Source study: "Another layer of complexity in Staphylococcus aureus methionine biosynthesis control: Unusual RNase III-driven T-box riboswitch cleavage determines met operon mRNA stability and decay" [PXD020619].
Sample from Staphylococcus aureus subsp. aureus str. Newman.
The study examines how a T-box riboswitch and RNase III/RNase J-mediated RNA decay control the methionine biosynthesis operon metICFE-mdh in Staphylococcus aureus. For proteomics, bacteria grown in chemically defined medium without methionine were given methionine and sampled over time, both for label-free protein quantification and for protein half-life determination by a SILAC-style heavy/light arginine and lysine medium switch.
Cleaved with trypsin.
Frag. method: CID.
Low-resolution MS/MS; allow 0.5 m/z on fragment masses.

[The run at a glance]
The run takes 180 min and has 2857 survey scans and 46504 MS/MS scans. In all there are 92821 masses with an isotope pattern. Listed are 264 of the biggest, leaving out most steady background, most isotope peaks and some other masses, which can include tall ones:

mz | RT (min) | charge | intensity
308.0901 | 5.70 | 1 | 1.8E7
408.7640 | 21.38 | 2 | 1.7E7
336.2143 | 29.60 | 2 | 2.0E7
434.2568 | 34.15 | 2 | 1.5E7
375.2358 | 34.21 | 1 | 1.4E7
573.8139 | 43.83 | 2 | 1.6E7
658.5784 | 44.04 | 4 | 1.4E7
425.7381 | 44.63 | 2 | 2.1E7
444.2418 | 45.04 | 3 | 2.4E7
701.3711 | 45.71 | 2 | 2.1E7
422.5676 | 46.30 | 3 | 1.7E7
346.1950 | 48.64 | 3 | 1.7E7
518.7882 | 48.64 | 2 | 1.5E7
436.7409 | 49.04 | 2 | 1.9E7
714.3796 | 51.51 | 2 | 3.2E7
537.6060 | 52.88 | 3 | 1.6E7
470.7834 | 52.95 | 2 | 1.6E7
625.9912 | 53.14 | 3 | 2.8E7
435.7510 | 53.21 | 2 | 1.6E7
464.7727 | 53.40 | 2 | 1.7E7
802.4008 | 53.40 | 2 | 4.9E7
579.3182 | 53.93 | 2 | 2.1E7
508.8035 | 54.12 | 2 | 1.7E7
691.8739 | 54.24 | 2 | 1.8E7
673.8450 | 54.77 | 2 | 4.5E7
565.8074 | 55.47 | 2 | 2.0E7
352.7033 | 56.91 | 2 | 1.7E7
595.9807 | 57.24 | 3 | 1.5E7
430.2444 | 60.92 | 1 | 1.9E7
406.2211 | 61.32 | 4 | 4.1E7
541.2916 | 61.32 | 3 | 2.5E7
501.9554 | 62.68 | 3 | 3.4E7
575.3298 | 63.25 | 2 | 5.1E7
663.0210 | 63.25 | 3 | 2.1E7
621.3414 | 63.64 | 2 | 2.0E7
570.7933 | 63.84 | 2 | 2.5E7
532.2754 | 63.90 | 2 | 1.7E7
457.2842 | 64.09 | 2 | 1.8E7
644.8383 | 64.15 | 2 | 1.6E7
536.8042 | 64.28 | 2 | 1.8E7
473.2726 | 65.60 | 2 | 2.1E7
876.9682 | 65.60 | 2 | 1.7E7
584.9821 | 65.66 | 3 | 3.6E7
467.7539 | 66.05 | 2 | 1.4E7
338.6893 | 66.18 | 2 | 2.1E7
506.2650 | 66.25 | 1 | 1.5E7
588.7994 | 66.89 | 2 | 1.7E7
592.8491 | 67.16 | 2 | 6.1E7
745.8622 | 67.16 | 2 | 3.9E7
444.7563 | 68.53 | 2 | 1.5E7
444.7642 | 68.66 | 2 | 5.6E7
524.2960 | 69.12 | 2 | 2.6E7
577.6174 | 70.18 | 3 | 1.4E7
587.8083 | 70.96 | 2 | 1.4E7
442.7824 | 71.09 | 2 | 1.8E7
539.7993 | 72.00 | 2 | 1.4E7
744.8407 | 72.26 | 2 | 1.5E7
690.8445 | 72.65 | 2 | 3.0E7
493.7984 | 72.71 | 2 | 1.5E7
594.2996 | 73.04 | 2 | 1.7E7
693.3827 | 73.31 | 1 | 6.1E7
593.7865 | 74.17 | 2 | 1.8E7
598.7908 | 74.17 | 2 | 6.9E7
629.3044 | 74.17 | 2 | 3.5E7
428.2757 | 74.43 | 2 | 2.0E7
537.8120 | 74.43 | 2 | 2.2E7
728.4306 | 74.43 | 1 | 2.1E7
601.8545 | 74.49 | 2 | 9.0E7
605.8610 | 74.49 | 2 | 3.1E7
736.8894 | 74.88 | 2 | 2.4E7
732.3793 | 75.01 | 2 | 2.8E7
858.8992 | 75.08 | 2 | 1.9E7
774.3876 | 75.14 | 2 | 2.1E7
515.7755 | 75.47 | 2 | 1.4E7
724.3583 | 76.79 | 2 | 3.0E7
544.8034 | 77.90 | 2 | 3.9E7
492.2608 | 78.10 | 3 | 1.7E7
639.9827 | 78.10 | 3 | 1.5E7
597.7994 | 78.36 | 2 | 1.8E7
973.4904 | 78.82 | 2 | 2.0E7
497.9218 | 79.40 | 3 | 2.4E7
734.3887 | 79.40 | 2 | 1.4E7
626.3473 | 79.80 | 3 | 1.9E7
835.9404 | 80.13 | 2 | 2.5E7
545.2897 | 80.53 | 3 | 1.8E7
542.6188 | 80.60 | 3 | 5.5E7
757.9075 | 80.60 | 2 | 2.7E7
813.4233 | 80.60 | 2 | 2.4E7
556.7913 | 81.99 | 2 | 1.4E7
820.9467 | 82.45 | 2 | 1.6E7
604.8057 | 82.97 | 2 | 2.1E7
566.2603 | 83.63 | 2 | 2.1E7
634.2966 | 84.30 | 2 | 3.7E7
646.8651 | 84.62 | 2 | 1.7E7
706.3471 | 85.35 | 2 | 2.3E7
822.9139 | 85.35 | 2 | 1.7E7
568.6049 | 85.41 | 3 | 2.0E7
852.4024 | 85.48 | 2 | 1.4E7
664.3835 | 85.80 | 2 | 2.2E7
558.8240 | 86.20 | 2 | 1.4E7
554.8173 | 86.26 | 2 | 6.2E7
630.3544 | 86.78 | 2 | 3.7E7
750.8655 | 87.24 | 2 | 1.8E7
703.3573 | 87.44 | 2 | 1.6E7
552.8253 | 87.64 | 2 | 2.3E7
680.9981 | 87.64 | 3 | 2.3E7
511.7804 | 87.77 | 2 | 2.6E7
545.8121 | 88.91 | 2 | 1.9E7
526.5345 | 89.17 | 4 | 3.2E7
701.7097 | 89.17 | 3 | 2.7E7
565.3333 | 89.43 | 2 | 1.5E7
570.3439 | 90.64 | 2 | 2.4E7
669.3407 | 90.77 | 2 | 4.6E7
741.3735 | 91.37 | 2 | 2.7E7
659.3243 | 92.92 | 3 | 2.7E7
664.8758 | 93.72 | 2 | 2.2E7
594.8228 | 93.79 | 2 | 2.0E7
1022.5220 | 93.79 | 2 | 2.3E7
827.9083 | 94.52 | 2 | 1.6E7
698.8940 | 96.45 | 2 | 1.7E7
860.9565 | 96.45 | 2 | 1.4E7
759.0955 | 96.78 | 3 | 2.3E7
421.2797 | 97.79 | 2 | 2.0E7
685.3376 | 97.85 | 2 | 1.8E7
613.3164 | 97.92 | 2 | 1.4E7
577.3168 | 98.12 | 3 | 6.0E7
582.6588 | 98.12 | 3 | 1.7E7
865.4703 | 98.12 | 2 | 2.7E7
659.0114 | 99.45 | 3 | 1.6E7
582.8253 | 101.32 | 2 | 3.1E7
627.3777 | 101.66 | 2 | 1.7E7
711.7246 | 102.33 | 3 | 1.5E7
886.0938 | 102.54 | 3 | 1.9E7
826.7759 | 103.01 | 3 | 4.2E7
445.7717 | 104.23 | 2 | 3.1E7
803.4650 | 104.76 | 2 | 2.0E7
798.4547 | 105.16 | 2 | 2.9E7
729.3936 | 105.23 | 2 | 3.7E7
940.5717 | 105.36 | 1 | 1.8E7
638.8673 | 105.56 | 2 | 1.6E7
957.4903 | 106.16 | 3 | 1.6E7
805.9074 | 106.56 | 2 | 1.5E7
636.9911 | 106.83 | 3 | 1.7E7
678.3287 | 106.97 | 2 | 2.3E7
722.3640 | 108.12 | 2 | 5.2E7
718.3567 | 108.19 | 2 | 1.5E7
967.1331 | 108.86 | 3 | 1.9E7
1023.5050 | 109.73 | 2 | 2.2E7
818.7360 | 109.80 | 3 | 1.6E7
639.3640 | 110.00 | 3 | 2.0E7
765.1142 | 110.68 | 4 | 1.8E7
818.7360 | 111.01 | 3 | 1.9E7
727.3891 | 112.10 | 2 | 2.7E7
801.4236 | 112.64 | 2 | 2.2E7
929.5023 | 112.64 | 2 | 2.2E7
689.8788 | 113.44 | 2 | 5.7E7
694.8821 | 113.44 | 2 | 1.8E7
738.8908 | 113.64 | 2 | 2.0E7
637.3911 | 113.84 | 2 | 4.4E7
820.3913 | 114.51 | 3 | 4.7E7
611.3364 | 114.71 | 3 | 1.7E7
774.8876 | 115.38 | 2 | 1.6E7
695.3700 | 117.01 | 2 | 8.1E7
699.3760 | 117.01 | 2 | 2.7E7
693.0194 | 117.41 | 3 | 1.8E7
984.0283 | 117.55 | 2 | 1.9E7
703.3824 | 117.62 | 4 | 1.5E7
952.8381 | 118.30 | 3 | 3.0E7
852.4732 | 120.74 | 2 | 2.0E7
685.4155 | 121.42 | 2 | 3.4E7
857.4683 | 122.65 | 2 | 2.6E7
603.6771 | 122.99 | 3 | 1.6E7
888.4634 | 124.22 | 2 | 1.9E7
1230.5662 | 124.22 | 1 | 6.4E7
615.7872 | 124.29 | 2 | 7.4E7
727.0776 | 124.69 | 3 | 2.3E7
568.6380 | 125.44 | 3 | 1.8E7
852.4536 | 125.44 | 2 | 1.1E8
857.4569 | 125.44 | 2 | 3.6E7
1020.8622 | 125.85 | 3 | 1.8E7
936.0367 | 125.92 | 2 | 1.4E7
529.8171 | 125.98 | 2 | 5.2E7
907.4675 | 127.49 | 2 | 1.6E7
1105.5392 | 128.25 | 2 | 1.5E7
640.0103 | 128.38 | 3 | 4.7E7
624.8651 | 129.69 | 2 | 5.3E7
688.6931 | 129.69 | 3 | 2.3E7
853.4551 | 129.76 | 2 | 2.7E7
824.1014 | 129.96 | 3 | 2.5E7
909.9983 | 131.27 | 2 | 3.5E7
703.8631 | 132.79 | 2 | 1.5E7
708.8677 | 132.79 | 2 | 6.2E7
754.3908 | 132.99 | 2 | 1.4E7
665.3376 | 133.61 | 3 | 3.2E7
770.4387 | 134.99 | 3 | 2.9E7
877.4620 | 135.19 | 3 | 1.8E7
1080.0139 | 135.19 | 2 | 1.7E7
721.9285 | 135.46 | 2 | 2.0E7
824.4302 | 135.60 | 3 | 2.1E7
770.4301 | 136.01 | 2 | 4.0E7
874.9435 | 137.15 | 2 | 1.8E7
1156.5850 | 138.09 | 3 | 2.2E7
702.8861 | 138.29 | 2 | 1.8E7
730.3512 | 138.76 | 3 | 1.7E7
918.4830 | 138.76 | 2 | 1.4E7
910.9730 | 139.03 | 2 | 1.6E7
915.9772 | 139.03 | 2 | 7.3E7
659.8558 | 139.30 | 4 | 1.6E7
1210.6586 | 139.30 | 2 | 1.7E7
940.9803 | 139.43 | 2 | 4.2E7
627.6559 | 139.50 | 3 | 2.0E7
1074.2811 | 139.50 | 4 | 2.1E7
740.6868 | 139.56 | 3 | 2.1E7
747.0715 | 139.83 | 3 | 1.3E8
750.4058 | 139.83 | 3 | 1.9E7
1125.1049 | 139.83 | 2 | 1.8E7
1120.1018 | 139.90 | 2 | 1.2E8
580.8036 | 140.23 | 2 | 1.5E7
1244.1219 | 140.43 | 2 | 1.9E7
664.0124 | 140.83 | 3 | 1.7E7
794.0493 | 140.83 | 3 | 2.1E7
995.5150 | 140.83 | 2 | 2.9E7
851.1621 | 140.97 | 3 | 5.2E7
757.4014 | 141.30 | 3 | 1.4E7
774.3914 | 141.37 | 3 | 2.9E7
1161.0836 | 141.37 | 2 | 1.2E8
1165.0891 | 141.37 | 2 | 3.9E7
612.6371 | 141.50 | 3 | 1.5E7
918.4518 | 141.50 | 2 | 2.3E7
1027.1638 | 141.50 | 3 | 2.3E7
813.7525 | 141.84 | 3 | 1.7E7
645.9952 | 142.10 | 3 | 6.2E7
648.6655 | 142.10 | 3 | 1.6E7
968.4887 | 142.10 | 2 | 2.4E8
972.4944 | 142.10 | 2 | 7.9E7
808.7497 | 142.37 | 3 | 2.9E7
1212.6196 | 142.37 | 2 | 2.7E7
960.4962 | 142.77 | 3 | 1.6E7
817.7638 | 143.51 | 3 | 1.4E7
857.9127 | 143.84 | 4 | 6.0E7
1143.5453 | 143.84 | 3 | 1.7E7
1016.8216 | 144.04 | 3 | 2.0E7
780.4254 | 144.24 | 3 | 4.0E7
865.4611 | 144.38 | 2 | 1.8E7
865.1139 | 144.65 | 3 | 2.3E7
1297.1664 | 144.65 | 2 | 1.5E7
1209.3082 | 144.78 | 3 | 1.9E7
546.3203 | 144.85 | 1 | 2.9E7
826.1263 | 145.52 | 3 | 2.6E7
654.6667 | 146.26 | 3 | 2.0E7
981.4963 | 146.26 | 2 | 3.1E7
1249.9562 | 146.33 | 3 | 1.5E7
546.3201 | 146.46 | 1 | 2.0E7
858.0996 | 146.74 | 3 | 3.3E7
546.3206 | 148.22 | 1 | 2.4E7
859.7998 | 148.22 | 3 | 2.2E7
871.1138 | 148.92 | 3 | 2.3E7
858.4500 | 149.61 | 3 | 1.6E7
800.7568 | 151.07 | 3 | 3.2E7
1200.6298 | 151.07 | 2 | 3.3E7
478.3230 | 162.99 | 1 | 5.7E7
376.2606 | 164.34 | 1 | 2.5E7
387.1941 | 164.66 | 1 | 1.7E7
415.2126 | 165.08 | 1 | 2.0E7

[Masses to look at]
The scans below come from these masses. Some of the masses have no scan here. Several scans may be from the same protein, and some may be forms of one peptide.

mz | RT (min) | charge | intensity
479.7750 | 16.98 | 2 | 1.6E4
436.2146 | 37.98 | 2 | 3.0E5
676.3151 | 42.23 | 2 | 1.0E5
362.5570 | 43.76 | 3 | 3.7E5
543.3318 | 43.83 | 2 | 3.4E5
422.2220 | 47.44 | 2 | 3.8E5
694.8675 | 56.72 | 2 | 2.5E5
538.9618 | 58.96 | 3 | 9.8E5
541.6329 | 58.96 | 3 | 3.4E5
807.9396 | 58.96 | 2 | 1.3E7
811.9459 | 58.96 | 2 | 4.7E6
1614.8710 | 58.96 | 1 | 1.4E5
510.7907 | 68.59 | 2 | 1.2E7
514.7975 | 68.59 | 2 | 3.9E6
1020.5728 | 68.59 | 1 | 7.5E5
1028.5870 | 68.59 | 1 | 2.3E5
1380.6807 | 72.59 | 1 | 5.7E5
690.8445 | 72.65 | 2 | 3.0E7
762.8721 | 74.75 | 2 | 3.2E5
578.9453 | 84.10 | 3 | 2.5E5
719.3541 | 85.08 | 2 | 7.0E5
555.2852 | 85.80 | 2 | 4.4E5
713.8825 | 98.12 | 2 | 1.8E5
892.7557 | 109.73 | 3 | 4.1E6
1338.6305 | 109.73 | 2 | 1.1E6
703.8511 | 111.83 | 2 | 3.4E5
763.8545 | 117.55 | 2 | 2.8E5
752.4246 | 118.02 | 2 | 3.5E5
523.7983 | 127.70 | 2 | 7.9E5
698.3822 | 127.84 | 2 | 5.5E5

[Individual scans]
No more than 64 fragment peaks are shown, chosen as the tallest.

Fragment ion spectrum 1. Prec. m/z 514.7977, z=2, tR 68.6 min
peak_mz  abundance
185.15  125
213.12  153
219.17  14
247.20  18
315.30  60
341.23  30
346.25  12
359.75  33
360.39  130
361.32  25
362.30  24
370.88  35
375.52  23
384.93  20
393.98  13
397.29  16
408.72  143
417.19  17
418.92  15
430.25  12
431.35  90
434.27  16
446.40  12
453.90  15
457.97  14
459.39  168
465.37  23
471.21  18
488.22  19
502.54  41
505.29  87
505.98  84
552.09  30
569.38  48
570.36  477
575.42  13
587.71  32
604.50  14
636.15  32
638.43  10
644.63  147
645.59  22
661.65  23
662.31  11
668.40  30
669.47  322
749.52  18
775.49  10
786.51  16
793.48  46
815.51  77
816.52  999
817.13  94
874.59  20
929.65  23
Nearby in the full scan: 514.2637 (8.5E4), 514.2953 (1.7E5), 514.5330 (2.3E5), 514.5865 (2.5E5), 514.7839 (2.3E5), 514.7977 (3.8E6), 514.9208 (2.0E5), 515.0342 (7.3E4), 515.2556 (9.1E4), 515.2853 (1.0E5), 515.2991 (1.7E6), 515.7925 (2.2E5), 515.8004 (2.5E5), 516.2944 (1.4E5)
Peptide call: VLFVGGDSVK(+8.01), 99%
Protein: Large ribosomal subunit protein bL21 (rplU, A6QHI9)
Marked peaks:
185.15  a(2)
213.12  b(2)
341.23  y(3)
360.39  b(3)
361.32  b(3) iso1
408.72  y(8)++
431.35  a(4)
459.39  b(4)
465.37  y(9)++
505.98  p-H2O++
570.36  y(6)
669.47  y(7)
775.49  b(8)
816.52  y(8)
929.65  y(9)

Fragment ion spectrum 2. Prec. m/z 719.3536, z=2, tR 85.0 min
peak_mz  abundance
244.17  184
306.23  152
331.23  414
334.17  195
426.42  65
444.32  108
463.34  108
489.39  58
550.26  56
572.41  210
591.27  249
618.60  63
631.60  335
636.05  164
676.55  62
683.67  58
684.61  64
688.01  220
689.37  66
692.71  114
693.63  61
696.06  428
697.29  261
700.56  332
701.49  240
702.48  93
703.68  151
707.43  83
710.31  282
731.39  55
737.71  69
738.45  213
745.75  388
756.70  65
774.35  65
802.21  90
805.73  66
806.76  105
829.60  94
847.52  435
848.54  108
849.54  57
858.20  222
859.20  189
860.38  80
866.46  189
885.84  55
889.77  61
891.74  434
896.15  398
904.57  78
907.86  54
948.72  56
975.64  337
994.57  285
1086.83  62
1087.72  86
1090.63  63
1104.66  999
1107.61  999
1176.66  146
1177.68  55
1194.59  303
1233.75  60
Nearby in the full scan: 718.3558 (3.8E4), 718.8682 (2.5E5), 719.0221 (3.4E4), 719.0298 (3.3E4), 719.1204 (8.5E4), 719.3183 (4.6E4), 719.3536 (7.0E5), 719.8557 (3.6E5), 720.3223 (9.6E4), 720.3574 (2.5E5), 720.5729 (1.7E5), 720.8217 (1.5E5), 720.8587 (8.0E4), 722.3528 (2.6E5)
Peptide call: (+57.02)-FEEQFQQLSPK, 85%
Protein: Type VII secretion system extracellular protein A (esxA, P0C046)
Marked peaks:
244.17  y(2)
306.23  a(2)
331.23  y(3)
334.17  b(2)
426.42  y(4)-H2O
444.32  y(4)
463.34  b(3)
572.41  y(5)
591.27  b(4)
700.56  y(6)
738.45  b(5)
829.60  y(7)-H2O
847.52  y(7)
848.54  y(7) iso1
866.46  b(6)
975.64  y(8)
994.57  b(7)
1087.72  y(9)-NH3
1090.63  b(8)-NH3
1104.66  y(9)
1107.61  b(8)
1176.66  b(9)-H2O
1194.59  b(9)
1233.75  y(10)

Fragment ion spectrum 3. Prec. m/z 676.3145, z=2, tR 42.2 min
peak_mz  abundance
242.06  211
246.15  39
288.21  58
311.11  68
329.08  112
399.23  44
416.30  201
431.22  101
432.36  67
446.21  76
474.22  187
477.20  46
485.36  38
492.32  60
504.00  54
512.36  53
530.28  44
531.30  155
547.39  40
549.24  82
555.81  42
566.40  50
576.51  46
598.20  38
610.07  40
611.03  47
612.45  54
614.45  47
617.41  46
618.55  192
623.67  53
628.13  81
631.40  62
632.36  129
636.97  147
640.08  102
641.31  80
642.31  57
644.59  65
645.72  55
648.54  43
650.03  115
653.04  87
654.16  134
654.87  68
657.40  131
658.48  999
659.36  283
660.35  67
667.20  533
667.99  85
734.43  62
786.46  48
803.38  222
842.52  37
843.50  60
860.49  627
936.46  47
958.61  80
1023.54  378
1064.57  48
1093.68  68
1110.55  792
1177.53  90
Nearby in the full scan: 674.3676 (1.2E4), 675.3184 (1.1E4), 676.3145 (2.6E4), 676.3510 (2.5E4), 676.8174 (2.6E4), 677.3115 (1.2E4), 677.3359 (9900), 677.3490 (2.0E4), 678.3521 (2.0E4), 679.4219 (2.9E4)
Peptide call: (+26.02)-SQSYGQGSDQIR, 75%
Protein: Type VII secretion system extracellular protein A (esxA, P0C046), if the peptide is right
Marked peaks:
242.06  b(2)
288.21  y(2)
311.11  b(3)-H2O
329.08  b(3)
399.23  y(3)-NH3
416.30  y(3)
474.22  b(4)-H2O
492.32  b(4)
512.36  y(9)++
531.30  y(4)
549.24  b(5)
555.81  y(10)++
657.40  y(6)-H2O
667.20  p-H2O++
734.43  b(7)
786.46  y(7)-NH3
803.38  y(7)
842.52  y(8)-H2O
843.50  y(8)-NH3
860.49  y(8)
936.46  b(9)
1023.54  y(9)
1064.57  b(10)
1110.55  y(10)
1177.53  b(11)

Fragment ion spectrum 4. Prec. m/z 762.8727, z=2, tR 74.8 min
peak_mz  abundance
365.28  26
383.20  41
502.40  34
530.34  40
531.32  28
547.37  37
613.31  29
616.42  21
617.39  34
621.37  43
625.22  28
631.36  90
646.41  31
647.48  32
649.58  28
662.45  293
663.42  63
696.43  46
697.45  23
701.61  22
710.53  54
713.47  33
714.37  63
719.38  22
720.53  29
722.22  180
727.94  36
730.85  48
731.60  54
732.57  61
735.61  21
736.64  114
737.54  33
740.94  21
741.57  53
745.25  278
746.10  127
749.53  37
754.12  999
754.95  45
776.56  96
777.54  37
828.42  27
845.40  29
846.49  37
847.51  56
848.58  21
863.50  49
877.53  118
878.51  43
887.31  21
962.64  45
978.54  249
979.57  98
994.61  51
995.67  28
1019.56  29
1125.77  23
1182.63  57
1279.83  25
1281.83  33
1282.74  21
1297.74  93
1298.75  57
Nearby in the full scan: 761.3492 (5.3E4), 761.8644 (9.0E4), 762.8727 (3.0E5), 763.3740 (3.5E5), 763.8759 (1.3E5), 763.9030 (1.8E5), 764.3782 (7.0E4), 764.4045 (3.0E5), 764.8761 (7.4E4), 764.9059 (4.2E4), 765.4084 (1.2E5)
Peptide call: QVDGFTTNPSLM(+15.99)AK, 99%
Protein: Transaldolase (NWMN_1672, A0A0H3K955)
Marked peaks:
365.28  y(3)
383.20  b(4)-NH3
530.34  b(5)-NH3
631.36  b(6)-NH3
662.45  y(6)
663.42  y(6) iso1
749.53  b(7)
754.12  p-H2O++
776.56  y(7)
777.54  y(7) iso1
845.40  b(8)-H2O
846.49  b(8)-NH3
863.50  b(8)
877.53  y(8)
878.51  y(8) iso1
978.54  y(9)
979.57  y(9) iso1
1019.56  a(10)
1125.77  y(10)
1182.63  y(11)
1297.74  y(12)
1298.75  y(12) iso1

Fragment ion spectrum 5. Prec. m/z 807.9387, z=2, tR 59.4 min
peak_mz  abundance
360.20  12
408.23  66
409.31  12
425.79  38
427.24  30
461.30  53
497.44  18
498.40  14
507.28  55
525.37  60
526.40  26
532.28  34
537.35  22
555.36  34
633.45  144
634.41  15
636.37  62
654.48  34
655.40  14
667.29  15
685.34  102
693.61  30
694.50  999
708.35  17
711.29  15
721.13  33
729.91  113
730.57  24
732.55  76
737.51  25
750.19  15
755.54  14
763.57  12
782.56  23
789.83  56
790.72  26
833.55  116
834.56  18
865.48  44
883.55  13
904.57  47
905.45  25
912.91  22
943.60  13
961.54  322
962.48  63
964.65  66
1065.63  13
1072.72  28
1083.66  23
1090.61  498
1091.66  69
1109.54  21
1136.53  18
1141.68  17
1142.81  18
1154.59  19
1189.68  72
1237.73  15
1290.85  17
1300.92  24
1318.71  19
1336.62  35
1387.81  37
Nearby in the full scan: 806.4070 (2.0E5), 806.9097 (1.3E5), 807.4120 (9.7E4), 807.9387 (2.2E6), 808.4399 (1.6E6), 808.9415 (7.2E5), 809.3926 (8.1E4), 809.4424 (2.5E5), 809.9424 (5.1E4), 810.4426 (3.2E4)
Peptide call: VGAPTVEGATVTATVNK, 99%
Protein: Large ribosomal subunit protein bL21 (rplU, A6QHI9)
Marked peaks:
408.23  b(5)-H2O
409.31  b(5)-H2O iso1
461.30  y(4)
507.28  b(6)-H2O
525.37  b(6)
526.40  b(6) iso1
532.28  y(5)
633.45  y(6)
634.41  y(6) iso1
636.37  b(7)-H2O
654.48  b(7)
655.40  b(7) iso1
685.34  y(14)-H2O++
694.50  y(14)++
729.91  y(15)++
732.55  y(7)
782.56  b(9)
833.55  y(8)
834.56  y(8) iso1
865.48  b(10)-H2O
904.57  y(9)
905.45  y(9) iso1
961.54  y(10)
962.48  y(10) iso1
964.65  b(11)-H2O
1065.63  b(12)-H2O
1072.72  y(11)-H2O
1083.66  b(12)
1090.61  y(11)
1091.66  y(11) iso1
1189.68  y(12)
1237.73  b(14)-H2O
1387.81  y(14)

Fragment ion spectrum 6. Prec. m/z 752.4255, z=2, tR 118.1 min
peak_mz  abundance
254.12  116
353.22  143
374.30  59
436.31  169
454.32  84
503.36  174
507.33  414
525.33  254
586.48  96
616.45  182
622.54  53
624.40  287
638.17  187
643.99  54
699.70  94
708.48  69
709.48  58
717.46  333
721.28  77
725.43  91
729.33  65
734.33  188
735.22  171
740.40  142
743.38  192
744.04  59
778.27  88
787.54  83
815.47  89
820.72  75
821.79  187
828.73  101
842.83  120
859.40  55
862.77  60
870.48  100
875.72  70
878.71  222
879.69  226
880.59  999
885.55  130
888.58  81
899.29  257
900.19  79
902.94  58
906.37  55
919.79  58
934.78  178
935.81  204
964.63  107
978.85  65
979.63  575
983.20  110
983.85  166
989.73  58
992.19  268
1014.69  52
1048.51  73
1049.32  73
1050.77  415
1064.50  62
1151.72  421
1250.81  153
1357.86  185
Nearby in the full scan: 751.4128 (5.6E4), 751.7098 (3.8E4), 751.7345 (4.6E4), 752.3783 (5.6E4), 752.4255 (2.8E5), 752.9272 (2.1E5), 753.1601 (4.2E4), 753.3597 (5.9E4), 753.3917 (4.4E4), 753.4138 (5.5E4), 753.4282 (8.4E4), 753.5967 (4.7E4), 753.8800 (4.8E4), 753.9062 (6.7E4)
Peptide call: (+26.02)-LNVTAVYTIEQVK, 85%
Protein: Transaldolase (NWMN_1672, A0A0H3K955)
Marked peaks:
254.12  b(2)
353.22  b(3)
374.30  y(3)
436.31  b(4)-H2O
454.32  b(4)
503.36  y(4)
507.33  b(5)-H2O
525.33  b(5)
616.45  y(5)
624.40  b(6)
717.46  y(6)
743.38  p-H2O++
787.54  b(7)
870.48  b(8)-H2O
880.59  y(7)
888.58  b(8)
979.63  y(8)
1050.77  y(9)
1151.72  y(10)
1250.81  y(11)
1357.86  b(12)

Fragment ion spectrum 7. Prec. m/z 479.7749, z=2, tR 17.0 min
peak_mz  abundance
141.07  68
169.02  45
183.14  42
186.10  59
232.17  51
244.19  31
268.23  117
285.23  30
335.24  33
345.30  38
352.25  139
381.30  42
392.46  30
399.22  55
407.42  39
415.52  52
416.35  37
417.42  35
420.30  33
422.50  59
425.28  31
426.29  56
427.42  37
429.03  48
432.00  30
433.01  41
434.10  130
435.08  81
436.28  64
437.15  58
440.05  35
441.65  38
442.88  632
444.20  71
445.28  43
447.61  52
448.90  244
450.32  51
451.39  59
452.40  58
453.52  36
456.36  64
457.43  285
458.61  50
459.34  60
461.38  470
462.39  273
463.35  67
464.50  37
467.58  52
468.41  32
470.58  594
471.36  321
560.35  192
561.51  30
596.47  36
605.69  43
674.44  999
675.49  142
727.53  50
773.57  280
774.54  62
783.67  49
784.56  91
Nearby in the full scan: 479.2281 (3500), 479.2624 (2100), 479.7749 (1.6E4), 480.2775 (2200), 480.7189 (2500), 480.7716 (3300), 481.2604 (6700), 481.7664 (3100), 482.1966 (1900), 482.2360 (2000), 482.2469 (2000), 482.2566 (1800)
Peptide call: (+57.02)-KVNTNLGR, 75%; alternatively K(+57.02)VNTNLGR, 15%
The site of the modification is ambiguous.
Protein: Transaldolase (NWMN_1672, A0A0H3K955)
Marked peaks, assuming the first:
186.10  b(1)
232.17  y(2)
268.23  b(2)-NH3
285.23  b(2)
345.30  y(3)
381.30  b(3)-H2O
399.22  b(3)
459.34  y(4)
470.58  p-H2O++
560.35  y(5)
561.51  y(5) iso1
596.47  b(5)-H2O
674.44  y(6)
675.49  y(6) iso1
727.53  b(6)
773.57  y(7)
774.54  y(7) iso1
784.56  b(7)

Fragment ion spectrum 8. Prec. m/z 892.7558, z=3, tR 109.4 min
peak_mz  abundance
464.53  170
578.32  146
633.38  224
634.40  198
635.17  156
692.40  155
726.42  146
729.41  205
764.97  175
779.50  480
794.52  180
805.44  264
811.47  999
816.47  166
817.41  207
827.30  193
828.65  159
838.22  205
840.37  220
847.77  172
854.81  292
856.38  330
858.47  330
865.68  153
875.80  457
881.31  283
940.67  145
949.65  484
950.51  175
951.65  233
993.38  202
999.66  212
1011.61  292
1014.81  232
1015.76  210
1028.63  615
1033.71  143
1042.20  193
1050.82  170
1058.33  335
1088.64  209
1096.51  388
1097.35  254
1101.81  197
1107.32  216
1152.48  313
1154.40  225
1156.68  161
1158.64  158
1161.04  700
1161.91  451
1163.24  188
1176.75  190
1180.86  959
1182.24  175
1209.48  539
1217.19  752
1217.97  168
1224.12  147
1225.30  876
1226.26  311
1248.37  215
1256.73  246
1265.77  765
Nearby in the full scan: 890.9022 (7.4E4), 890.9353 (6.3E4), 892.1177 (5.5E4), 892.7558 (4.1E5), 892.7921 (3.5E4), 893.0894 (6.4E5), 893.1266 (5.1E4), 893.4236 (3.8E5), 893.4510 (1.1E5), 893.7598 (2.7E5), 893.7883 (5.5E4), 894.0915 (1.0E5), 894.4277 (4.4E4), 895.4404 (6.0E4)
Peptide call: QQLNSTADAVQEQDQQLSNNFGLQ, 90%
Protein: Type VII secretion system extracellular protein A (esxA, P0C046)
Marked peaks:
464.53  y(4)
578.32  y(5)
692.40  y(6)
726.42  b(7)-NH3
764.97  b(14)++
779.50  y(7)
858.47  b(8)
940.67  b(17)-H2O++
949.65  b(17)++
993.38  b(18)++
1011.61  b(10)-NH3
1028.63  b(10)
1107.32  b(20)++
1156.68  b(11)
1180.86  b(21)++
1209.48  b(22)++
1265.77  b(23)++

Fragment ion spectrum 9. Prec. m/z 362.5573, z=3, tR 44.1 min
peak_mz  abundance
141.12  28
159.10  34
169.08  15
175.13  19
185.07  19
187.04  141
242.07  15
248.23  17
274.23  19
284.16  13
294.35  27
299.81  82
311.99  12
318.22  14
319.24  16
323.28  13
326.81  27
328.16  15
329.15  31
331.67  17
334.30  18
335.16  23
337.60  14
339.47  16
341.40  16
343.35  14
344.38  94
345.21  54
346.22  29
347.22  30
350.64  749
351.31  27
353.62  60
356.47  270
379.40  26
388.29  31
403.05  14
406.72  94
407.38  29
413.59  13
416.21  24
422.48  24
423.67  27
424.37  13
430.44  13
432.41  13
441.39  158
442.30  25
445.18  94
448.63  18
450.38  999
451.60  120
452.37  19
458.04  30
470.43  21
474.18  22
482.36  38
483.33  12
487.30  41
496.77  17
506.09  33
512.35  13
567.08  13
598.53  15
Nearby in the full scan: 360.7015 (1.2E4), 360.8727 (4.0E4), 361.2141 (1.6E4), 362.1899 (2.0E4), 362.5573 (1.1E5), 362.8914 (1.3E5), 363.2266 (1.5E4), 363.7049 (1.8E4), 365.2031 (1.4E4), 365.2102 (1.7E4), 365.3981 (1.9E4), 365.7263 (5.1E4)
Peptide call: GESTIPLIKK, 99%
Protein: Transaldolase (NWMN_1672, A0A0H3K955)
Marked peaks:
159.10  a(2)
187.04  b(2)
299.81  y(5)++
356.47  y(6)++
388.29  y(3)
406.72  y(7)++ or b(8)++
441.39  y(8)-H2O++
450.38  y(8)++

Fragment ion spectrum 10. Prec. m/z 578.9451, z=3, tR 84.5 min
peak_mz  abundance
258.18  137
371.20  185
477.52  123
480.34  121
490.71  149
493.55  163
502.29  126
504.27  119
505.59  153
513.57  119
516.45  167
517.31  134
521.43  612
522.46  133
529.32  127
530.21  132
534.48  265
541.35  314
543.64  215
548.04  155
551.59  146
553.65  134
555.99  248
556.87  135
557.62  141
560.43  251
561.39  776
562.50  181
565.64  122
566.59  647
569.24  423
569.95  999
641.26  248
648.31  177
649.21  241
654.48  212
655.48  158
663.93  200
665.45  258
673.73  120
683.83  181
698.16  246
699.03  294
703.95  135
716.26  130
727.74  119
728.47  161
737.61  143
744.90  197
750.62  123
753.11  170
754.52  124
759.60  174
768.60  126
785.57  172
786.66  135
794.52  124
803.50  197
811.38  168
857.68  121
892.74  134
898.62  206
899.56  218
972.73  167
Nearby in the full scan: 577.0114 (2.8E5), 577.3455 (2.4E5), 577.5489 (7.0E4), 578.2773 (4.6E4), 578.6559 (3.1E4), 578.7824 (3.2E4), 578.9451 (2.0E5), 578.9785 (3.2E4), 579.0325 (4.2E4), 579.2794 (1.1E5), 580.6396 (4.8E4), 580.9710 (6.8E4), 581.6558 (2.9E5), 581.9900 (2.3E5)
Peptide call: AQGEIAANWEGQAFSR, 90%
Protein: Type VII secretion system extracellular protein A (esxA, P0C046)
Marked peaks:
480.34  y(4)
490.71  y(8)++
548.04  y(9)++
569.95  b(6)
641.26  b(7)
663.93  b(13)++
665.45  y(6)
737.61  b(14)++
768.60  y(14)++
794.52  y(7)

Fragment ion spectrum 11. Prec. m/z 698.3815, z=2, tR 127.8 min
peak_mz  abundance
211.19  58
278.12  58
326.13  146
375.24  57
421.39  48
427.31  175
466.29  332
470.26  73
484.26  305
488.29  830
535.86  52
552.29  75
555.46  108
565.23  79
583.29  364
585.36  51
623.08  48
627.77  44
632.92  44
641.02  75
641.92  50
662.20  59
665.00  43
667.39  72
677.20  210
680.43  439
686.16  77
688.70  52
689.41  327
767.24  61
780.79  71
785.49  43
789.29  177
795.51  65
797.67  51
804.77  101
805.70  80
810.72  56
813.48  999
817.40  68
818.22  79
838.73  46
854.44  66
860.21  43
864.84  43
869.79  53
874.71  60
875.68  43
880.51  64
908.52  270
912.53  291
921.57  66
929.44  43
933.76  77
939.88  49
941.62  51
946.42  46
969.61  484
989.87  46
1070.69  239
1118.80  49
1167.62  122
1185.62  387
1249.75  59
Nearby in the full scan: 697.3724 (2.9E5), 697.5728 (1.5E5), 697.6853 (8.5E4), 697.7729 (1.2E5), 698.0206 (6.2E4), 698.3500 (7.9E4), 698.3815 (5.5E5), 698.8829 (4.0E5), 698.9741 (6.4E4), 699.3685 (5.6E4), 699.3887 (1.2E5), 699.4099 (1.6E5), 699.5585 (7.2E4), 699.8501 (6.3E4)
Peptide call: (+26.02)-IADTGVDPLPLMK, 85%
Protein: Transaldolase (NWMN_1672, A0A0H3K955)
Marked peaks:
211.19  b(2)
278.12  y(2)
326.13  b(3)
427.31  b(4)
466.29  b(5)-H2O
470.26  y(4)-H2O
484.26  b(5)
488.29  y(4)
535.86  y(10)++
565.23  b(6)-H2O
583.29  b(6)
680.43  b(7)-H2O or y(6)-H2O
689.41  p-H2O++
813.48  y(7)
880.51  a(9)
908.52  b(9)
912.53  y(8)
969.61  y(9)
1070.69  y(10)
1167.62  y(11)-H2O
1185.62  y(11)
1249.75  b(12)

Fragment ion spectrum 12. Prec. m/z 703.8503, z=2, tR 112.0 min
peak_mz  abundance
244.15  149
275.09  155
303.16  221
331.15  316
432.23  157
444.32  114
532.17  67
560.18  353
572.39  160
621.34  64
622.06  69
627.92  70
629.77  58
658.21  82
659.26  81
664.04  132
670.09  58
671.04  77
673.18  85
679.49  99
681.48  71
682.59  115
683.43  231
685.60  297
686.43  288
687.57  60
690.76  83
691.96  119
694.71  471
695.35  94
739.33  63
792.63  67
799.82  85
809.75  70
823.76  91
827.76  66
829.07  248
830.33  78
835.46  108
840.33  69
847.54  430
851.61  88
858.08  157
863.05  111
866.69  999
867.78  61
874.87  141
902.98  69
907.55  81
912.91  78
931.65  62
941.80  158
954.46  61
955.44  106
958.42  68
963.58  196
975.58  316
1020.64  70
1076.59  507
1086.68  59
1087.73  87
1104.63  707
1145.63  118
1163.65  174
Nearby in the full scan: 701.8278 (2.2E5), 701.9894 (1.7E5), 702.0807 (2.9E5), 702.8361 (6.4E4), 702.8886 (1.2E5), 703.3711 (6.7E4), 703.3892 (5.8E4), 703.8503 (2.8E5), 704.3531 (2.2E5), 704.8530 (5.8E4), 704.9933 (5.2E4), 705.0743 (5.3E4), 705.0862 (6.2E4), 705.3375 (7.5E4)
Relative to scan 2, this peptide measures about 31.01 Da lighter. Recurring here: scan 2's y(2), y(3), y(4), y(5), y(7), y(8) and y(9). Shifted by that mass: scan 2's b(2) to 303.16, b(3) to 432.23, b(4) to 560.18, b(6) to 835.46, b(7) to 963.58.
Peptide call: (+26.02)-FEEQFQQLSPK, 90%
Protein: Type VII secretion system extracellular protein A (esxA, P0C046)
Marked peaks:
244.15  y(2)
275.09  a(2)
303.16  b(2)
331.15  y(3)
432.23  b(3)
444.32  y(4)
560.18  b(4)
572.39  y(5)
683.43  y(6)-NH3
694.71  p-H2O++
835.46  b(6)
847.54  y(7)
963.58  b(7)
975.58  y(8)
1076.59  b(8)
1086.68  y(9)-H2O
1104.63  y(9)
1145.63  b(9)-H2O
1163.65  b(9)

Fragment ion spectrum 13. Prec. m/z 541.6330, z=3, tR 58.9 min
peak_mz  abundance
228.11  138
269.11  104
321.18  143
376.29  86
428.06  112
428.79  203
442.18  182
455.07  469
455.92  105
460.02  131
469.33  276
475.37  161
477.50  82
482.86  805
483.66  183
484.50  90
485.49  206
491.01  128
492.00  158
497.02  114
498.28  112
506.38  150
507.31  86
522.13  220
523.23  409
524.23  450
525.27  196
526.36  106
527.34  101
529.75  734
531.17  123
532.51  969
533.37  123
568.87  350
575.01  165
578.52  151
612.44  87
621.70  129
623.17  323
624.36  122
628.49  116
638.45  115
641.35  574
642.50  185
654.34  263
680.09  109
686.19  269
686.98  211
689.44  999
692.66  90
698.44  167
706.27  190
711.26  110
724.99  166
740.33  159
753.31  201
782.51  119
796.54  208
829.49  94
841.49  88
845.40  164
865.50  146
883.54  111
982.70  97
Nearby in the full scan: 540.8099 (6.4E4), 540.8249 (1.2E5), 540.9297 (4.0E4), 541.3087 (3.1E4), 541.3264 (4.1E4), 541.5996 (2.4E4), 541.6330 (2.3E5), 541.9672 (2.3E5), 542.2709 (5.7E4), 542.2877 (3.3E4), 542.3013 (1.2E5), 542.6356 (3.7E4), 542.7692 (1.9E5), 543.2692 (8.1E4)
Relative to scan 5, this peptide measures about 8.01 Da heavier. The peaks in common include that scan's b(7) and b(9). Moved by the same mass, divided by the ion's charge: that scan's y(4) to 469.33, y(6) to 641.35, y(7) to 740.33, y(8) to 841.49, y(14)++ to 698.44.
Peptide call: VGAPTVEGATVTATVNK(+8.01), 99%
Protein: Large ribosomal subunit protein bL21 (rplU, A6QHI9)
Marked peaks:
228.11  b(3)
269.11  y(2)
442.18  b(10)++
469.33  y(4)
482.86  b(11)-H2O++
485.49  y(10)++
492.00  b(11)++
568.87  b(13)-H2O++
628.49  b(14)++
641.35  y(6)
642.50  y(6) iso1
654.34  b(7)
698.44  y(14)++
711.26  b(8)
740.33  y(7)
782.51  b(9)
841.49  y(8)
883.54  b(10)

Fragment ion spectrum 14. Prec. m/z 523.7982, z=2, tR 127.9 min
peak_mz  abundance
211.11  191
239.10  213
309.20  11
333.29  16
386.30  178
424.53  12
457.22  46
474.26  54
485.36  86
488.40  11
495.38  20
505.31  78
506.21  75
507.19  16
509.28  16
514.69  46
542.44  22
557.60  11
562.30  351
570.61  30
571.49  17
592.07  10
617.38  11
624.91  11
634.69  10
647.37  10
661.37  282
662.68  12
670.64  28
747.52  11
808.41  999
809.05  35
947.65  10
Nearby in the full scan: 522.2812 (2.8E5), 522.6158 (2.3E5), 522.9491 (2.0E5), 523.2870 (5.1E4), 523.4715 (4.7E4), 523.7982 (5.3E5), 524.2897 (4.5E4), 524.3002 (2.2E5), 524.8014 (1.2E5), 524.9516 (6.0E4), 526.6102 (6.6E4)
Peptide call: unassigned

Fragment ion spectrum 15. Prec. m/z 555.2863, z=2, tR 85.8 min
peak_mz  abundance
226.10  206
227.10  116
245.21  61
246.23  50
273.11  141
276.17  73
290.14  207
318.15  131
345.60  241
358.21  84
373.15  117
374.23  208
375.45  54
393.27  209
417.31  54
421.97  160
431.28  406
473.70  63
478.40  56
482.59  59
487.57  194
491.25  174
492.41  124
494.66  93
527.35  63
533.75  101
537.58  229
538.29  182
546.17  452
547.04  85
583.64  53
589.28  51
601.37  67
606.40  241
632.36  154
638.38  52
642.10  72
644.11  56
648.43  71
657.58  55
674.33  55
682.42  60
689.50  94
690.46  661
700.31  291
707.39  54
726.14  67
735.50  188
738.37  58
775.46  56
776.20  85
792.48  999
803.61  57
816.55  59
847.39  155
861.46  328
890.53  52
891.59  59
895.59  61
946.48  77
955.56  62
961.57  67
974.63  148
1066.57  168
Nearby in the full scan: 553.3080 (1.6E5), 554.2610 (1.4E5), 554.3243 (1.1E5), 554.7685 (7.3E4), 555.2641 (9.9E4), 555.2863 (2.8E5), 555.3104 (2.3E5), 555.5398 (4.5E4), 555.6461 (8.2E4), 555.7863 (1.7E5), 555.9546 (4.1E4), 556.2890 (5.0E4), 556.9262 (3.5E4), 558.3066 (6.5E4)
Peptide call: (+26.02)-QYGENVFVK, 80%
Protein: Transaldolase (NWMN_1672, A0A0H3K955), if the peptide is right
Marked peaks:
246.23  y(2)
290.14  a(2)
318.15  b(2)
358.21  b(3)-NH3
393.27  y(3)
478.40  y(8)++
546.17  p-H2O++
589.28  y(5)-NH3
601.37  b(5)-NH3
606.40  y(5)
700.31  b(6)-NH3
735.50  y(6)
775.46  y(7)-NH3
792.48  y(7)
847.39  b(7)-NH3
946.48  b(8)-NH3
955.56  y(8)

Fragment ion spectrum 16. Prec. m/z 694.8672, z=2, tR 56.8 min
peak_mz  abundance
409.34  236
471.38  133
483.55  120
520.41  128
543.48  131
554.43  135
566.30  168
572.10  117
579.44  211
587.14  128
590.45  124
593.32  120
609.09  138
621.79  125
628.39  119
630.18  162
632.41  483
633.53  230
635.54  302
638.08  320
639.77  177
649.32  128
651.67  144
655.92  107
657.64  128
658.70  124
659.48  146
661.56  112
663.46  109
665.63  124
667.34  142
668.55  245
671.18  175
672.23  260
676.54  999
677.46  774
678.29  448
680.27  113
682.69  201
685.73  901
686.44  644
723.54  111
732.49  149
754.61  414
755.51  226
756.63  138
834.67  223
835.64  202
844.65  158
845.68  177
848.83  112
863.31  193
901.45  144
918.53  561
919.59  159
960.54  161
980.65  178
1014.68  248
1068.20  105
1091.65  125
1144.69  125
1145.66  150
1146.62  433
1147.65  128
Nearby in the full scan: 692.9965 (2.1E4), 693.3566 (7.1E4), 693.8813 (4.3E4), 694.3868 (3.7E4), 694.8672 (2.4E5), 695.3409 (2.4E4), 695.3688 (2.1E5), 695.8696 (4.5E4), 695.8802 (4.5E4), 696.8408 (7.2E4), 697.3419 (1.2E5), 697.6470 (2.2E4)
Peptide call: no confident match

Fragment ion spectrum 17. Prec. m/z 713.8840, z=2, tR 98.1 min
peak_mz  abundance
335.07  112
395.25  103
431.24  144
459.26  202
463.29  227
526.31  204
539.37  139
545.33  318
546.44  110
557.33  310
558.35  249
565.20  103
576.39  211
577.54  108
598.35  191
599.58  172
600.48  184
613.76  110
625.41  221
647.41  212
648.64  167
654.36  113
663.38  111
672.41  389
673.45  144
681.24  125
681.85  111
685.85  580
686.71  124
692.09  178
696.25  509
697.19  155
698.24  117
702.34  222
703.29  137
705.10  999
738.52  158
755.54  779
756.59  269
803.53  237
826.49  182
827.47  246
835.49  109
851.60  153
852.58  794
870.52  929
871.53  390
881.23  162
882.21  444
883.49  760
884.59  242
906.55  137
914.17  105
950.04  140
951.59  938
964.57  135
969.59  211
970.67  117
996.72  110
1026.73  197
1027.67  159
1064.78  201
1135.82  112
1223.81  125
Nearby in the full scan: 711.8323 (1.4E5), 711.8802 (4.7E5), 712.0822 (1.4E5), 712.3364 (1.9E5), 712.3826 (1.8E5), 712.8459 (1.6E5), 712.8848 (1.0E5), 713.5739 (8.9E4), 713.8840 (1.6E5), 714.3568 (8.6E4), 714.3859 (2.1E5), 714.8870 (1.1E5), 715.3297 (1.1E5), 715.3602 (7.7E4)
Peptide call: IADTGVDPLPLM(+57.02)K, 50%; alternatively IADTGVDPLPLMK(+57.02), 25%
The site of the modification is ambiguous.
Protein: Transaldolase (NWMN_1672, A0A0H3K955), if the peptide is right
Marked peaks, assuming the first:
335.07  y(2)
431.24  y(3)-NH3
539.37  b(6)-H2O
545.33  y(4)
546.44  y(4) iso1
557.33  b(6)
654.36  b(7)-H2O
672.41  b(7)
673.45  b(7) iso1
705.10  p-H2O++
755.54  y(6)
756.59  y(6) iso1
870.52  y(7)
871.53  y(7) iso1
969.59  y(8)
970.67  y(8) iso1
1026.73  y(9)
1027.67  y(9) iso1

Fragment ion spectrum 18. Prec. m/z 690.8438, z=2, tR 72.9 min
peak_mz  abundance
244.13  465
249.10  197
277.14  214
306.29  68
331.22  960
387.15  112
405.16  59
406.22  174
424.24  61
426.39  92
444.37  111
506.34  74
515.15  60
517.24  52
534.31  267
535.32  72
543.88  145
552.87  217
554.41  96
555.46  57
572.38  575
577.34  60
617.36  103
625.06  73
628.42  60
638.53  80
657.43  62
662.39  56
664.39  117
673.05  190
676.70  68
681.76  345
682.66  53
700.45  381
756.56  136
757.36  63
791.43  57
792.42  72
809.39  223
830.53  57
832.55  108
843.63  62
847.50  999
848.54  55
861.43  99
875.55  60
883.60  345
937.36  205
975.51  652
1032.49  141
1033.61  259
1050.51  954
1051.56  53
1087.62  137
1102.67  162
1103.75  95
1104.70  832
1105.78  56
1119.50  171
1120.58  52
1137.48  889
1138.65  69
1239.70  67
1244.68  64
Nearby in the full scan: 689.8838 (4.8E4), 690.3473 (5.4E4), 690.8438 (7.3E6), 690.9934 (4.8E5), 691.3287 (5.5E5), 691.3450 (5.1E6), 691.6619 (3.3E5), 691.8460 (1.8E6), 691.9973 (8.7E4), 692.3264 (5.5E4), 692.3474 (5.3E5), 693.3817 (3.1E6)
Compared with scan 2, the neutral mass is about 57.02 Da lighter. The peaks in common include that scan's y(2), y(3), y(4), y(5), y(6), y(7), y(8) and y(9). Moved by the same mass: scan 2's b(2) to 277.14, b(3) to 406.22, b(4) to 534.31, b(6) to 809.39, b(7) to 937.36.
Peptide call: FEEQFQQLSPK, 99%
Protein: Type VII secretion system extracellular protein A (esxA, P0C046)
Marked peaks:
244.13  y(2)
249.10  a(2)
277.14  b(2)
331.22  y(3)
406.22  b(3)
424.24  y(7)++
426.39  y(4)-H2O
444.37  y(4)
506.34  a(4)
517.24  b(4)-NH3
534.31  b(4)
535.32  b(4) iso1
543.88  y(9)-H2O++
552.87  y(9)++
554.41  y(5)-H2O
572.38  y(5)
617.36  y(10)++
664.39  b(5)-NH3
681.76  p-H2O++
700.45  y(6)
791.43  b(6)-H2O
792.42  b(6)-NH3
809.39  b(6)
830.53  y(7)-NH3
847.50  y(7)
848.54  y(7) iso1
937.36  b(7)
975.51  y(8)
1032.49  b(8)-H2O
1050.51  b(8)
1051.56  b(8) iso1
1087.62  y(9)-NH3
1104.70  y(9)
1105.78  y(9) iso1
1119.50  b(9)-H2O
1137.48  b(9)
1138.65  b(9) iso1

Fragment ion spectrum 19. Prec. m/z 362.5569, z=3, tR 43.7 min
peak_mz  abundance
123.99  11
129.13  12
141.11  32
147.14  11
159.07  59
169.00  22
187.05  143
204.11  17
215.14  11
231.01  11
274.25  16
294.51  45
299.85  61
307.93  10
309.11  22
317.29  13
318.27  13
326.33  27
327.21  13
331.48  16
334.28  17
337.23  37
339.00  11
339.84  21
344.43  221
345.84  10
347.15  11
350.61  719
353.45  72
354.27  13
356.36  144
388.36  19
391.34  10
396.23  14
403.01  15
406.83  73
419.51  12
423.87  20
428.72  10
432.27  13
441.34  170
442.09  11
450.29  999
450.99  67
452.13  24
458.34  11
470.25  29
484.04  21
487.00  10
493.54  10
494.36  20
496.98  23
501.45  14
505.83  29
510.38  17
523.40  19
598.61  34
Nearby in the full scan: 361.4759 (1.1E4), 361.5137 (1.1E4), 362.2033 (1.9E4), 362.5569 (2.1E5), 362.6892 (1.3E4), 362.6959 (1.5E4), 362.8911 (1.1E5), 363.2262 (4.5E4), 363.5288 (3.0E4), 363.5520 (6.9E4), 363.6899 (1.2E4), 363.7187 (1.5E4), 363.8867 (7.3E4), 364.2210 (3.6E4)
The same precursor as scan 9 and at about the same time. Recurring here: that scan's b(2), y(5)++, y(6)++ and y(8)++.
Peptide call: GESTIPLIKK, 99%
Protein: Transaldolase (NWMN_1672, A0A0H3K955)
Marked peaks:
159.07  a(2)
169.00  b(2)-H2O
187.05  b(2)
299.85  y(5)++
356.36  y(6)++
441.34  y(8)-H2O++
450.29  y(8)++
598.61  y(5)

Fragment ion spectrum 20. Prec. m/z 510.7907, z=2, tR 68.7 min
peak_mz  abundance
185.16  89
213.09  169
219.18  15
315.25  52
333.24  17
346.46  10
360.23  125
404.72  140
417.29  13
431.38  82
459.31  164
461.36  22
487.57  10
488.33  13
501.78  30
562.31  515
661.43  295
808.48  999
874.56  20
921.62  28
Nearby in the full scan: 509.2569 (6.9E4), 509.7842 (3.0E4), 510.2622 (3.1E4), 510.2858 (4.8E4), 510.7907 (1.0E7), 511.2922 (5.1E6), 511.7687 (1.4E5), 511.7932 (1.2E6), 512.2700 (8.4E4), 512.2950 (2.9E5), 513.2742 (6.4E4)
Relative to scan 1, this peptide measures about 8.01 Da lighter. Shared peaks include that scan's b(2), b(3) and b(4). Moved by the same mass, divided by the ion's charge: scan 1's y(3) to 333.24, y(6) to 562.31, y(7) to 661.43, y(8) to 808.48, y(8)++ to 404.72.
Peptide call: VLFVGGDSVK, 99%
Protein: Large ribosomal subunit protein bL21 (rplU, A6QHI9)
Marked peaks:
185.16  a(2)
213.09  b(2)
315.25  y(3)-H2O
333.24  y(3)
360.23  b(3)
404.72  y(8)++
431.38  a(4)
459.31  b(4)
461.36  y(9)++
501.78  p-H2O++
562.31  y(6)
661.43  y(7)
808.48  y(8)
874.56  b(9)
921.62  y(9)

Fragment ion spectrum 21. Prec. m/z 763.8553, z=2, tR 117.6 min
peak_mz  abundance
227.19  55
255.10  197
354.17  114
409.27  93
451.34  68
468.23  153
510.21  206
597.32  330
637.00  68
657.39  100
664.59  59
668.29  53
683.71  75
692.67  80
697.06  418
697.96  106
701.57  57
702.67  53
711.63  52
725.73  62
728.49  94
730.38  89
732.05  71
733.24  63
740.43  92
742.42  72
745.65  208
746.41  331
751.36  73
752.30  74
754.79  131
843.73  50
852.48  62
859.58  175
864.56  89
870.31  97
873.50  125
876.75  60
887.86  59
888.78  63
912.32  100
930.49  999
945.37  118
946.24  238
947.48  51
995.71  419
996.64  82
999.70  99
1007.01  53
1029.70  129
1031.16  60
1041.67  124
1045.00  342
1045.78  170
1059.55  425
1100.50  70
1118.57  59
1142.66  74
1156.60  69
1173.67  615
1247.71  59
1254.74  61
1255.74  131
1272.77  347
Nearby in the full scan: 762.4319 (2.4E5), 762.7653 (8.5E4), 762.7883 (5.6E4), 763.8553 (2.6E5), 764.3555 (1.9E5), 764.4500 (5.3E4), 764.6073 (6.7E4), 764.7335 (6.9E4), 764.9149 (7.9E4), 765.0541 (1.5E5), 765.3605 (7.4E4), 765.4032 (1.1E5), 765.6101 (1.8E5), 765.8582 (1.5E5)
Peptide call: (+26.02)-LDVNEGDTFTFDK, 75%
Protein: Large ribosomal subunit protein bL21 (rplU, A6QHI9), if the peptide is right
Marked peaks:
227.19  a(2)
255.10  b(2)
354.17  b(3)
409.27  y(3)
451.34  b(4)-NH3
468.23  b(4)
510.21  y(4)
597.32  b(5)
637.00  y(11)++
657.39  y(5)
740.43  y(6)-H2O
751.36  b(7)-H2O
752.30  b(7)-NH3
754.79  p-H2O++
852.48  b(8)-H2O
870.31  b(8)
873.50  y(7)
930.49  y(8)
999.70  b(9)-H2O
1059.55  y(9)
1100.50  b(10)-H2O
1118.57  b(10)
1156.60  y(10)-NH3
1173.67  y(10)
1247.71  b(11)-H2O
1254.74  y(11)-H2O
1255.74  y(11)-NH3
1272.77  y(11)

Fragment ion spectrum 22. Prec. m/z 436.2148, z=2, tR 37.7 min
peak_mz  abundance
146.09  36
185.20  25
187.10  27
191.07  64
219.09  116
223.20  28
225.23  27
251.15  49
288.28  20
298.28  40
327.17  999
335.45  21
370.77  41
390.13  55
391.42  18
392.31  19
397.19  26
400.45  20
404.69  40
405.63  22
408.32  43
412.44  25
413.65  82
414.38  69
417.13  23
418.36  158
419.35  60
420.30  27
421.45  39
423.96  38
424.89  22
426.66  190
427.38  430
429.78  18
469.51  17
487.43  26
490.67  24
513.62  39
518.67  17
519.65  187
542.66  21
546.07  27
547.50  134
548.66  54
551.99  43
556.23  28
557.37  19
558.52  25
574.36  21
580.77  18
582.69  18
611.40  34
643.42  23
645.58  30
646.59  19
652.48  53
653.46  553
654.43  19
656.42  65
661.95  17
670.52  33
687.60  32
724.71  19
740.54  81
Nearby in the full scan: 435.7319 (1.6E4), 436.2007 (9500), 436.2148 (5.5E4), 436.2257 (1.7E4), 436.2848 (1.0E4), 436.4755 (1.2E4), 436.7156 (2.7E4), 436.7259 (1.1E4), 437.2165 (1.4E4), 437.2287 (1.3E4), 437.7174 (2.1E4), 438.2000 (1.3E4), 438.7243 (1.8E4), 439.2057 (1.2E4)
Peptide call: MSPEEIR(+10.01), 85%; alternatively MSPEELR(+10.01), 10%
These differ only by I and L, which have the same mass.
Protein: Type VII secretion system extracellular protein A (esxA, P0C046) (or a close relative)
Marked peaks, assuming the first:
185.20  y(1)
219.09  b(2)
288.28  a(3)
327.17  y(5)++
574.36  b(5)
653.46  y(5)
654.43  y(5) iso1
740.54  y(6)

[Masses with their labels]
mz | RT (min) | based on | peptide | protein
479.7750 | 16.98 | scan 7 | (+57.02)-KVNTNLGR (site uncertain) | Transaldolase (A0A0H3K955)
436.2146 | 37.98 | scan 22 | MSPEEIR(+10.01) | esxA (or a close relative)
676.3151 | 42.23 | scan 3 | (+26.02)-SQSYGQGSDQIR (uncertain) | esxA, if the peptide is right
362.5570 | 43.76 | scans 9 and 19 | GESTIPLIKK | Transaldolase (A0A0H3K955)
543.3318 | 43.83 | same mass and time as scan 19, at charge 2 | GESTIPLIKK | Transaldolase (A0A0H3K955)
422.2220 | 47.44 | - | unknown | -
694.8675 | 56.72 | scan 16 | unknown | -
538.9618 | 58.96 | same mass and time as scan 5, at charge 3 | VGAPTVEGATVTATVNK | rplU
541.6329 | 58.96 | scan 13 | VGAPTVEGATVTATVNK(+8.01) | rplU
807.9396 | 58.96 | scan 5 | VGAPTVEGATVTATVNK | rplU
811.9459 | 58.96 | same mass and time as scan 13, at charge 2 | VGAPTVEGATVTATVNK(+8.01) | rplU
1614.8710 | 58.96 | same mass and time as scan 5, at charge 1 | VGAPTVEGATVTATVNK | rplU
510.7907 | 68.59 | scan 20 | VLFVGGDSVK | rplU
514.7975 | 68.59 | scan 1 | VLFVGGDSVK(+8.01) | rplU
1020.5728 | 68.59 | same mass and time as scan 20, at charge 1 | VLFVGGDSVK | rplU
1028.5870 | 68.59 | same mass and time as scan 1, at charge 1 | VLFVGGDSVK(+8.01) | rplU
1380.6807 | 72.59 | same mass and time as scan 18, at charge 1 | FEEQFQQLSPK | esxA
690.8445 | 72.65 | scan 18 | FEEQFQQLSPK | esxA
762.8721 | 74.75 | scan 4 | QVDGFTTNPSLM(+15.99)AK | Transaldolase (A0A0H3K955)
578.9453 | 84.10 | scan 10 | AQGEIAANWEGQAFSR | esxA
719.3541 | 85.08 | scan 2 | (+57.02)-FEEQFQQLSPK | esxA
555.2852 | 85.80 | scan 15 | (+26.02)-QYGENVFVK (uncertain) | Transaldolase (A0A0H3K955), if the peptide is right
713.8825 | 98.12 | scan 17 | IADTGVDPLPLM(+57.02)K (only a guess) | Transaldolase (A0A0H3K955), if the peptide is right
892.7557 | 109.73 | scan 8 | QQLNSTADAVQEQDQQLSNNFGLQ | esxA
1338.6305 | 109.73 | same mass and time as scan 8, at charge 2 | QQLNSTADAVQEQDQQLSNNFGLQ | esxA
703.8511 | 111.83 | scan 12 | (+26.02)-FEEQFQQLSPK | esxA
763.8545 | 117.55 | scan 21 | (+26.02)-LDVNEGDTFTFDK (uncertain) | rplU, if the peptide is right
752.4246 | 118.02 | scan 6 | (+26.02)-LNVTAVYTIEQVK | Transaldolase (A0A0H3K955)
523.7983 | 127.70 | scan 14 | unknown | -
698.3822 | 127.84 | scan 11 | (+26.02)-IADTGVDPLPLMK | Transaldolase (A0A0H3K955)

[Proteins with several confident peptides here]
- Scans 1, 5, 13 and 20: 2 peptides of Large ribosomal subunit protein bL21 (rplU, A6QHI9). These scans cover residues 38-64 of its 102 residues. Scan 21 may belong here too.
- Scans 2, 8, 10, 12, 18 and 22: 4 peptides of Type VII secretion system extracellular protein A (esxA, P0C046). These scans cover residues 6-12, 35-61 and 74-97 of its 97 residues. 1 of the peptides could also come from a close relative. Scan 3 may belong here too.
- Scans 4, 6, 7, 9, 11 and 19: 5 peptides of Transaldolase (NWMN_1672, A0A0H3K955). These scans cover residues 26-39, 98-107, 115-127, 148-160 and 205-212 of its 237 residues. Scans 15 and 17 may belong here too.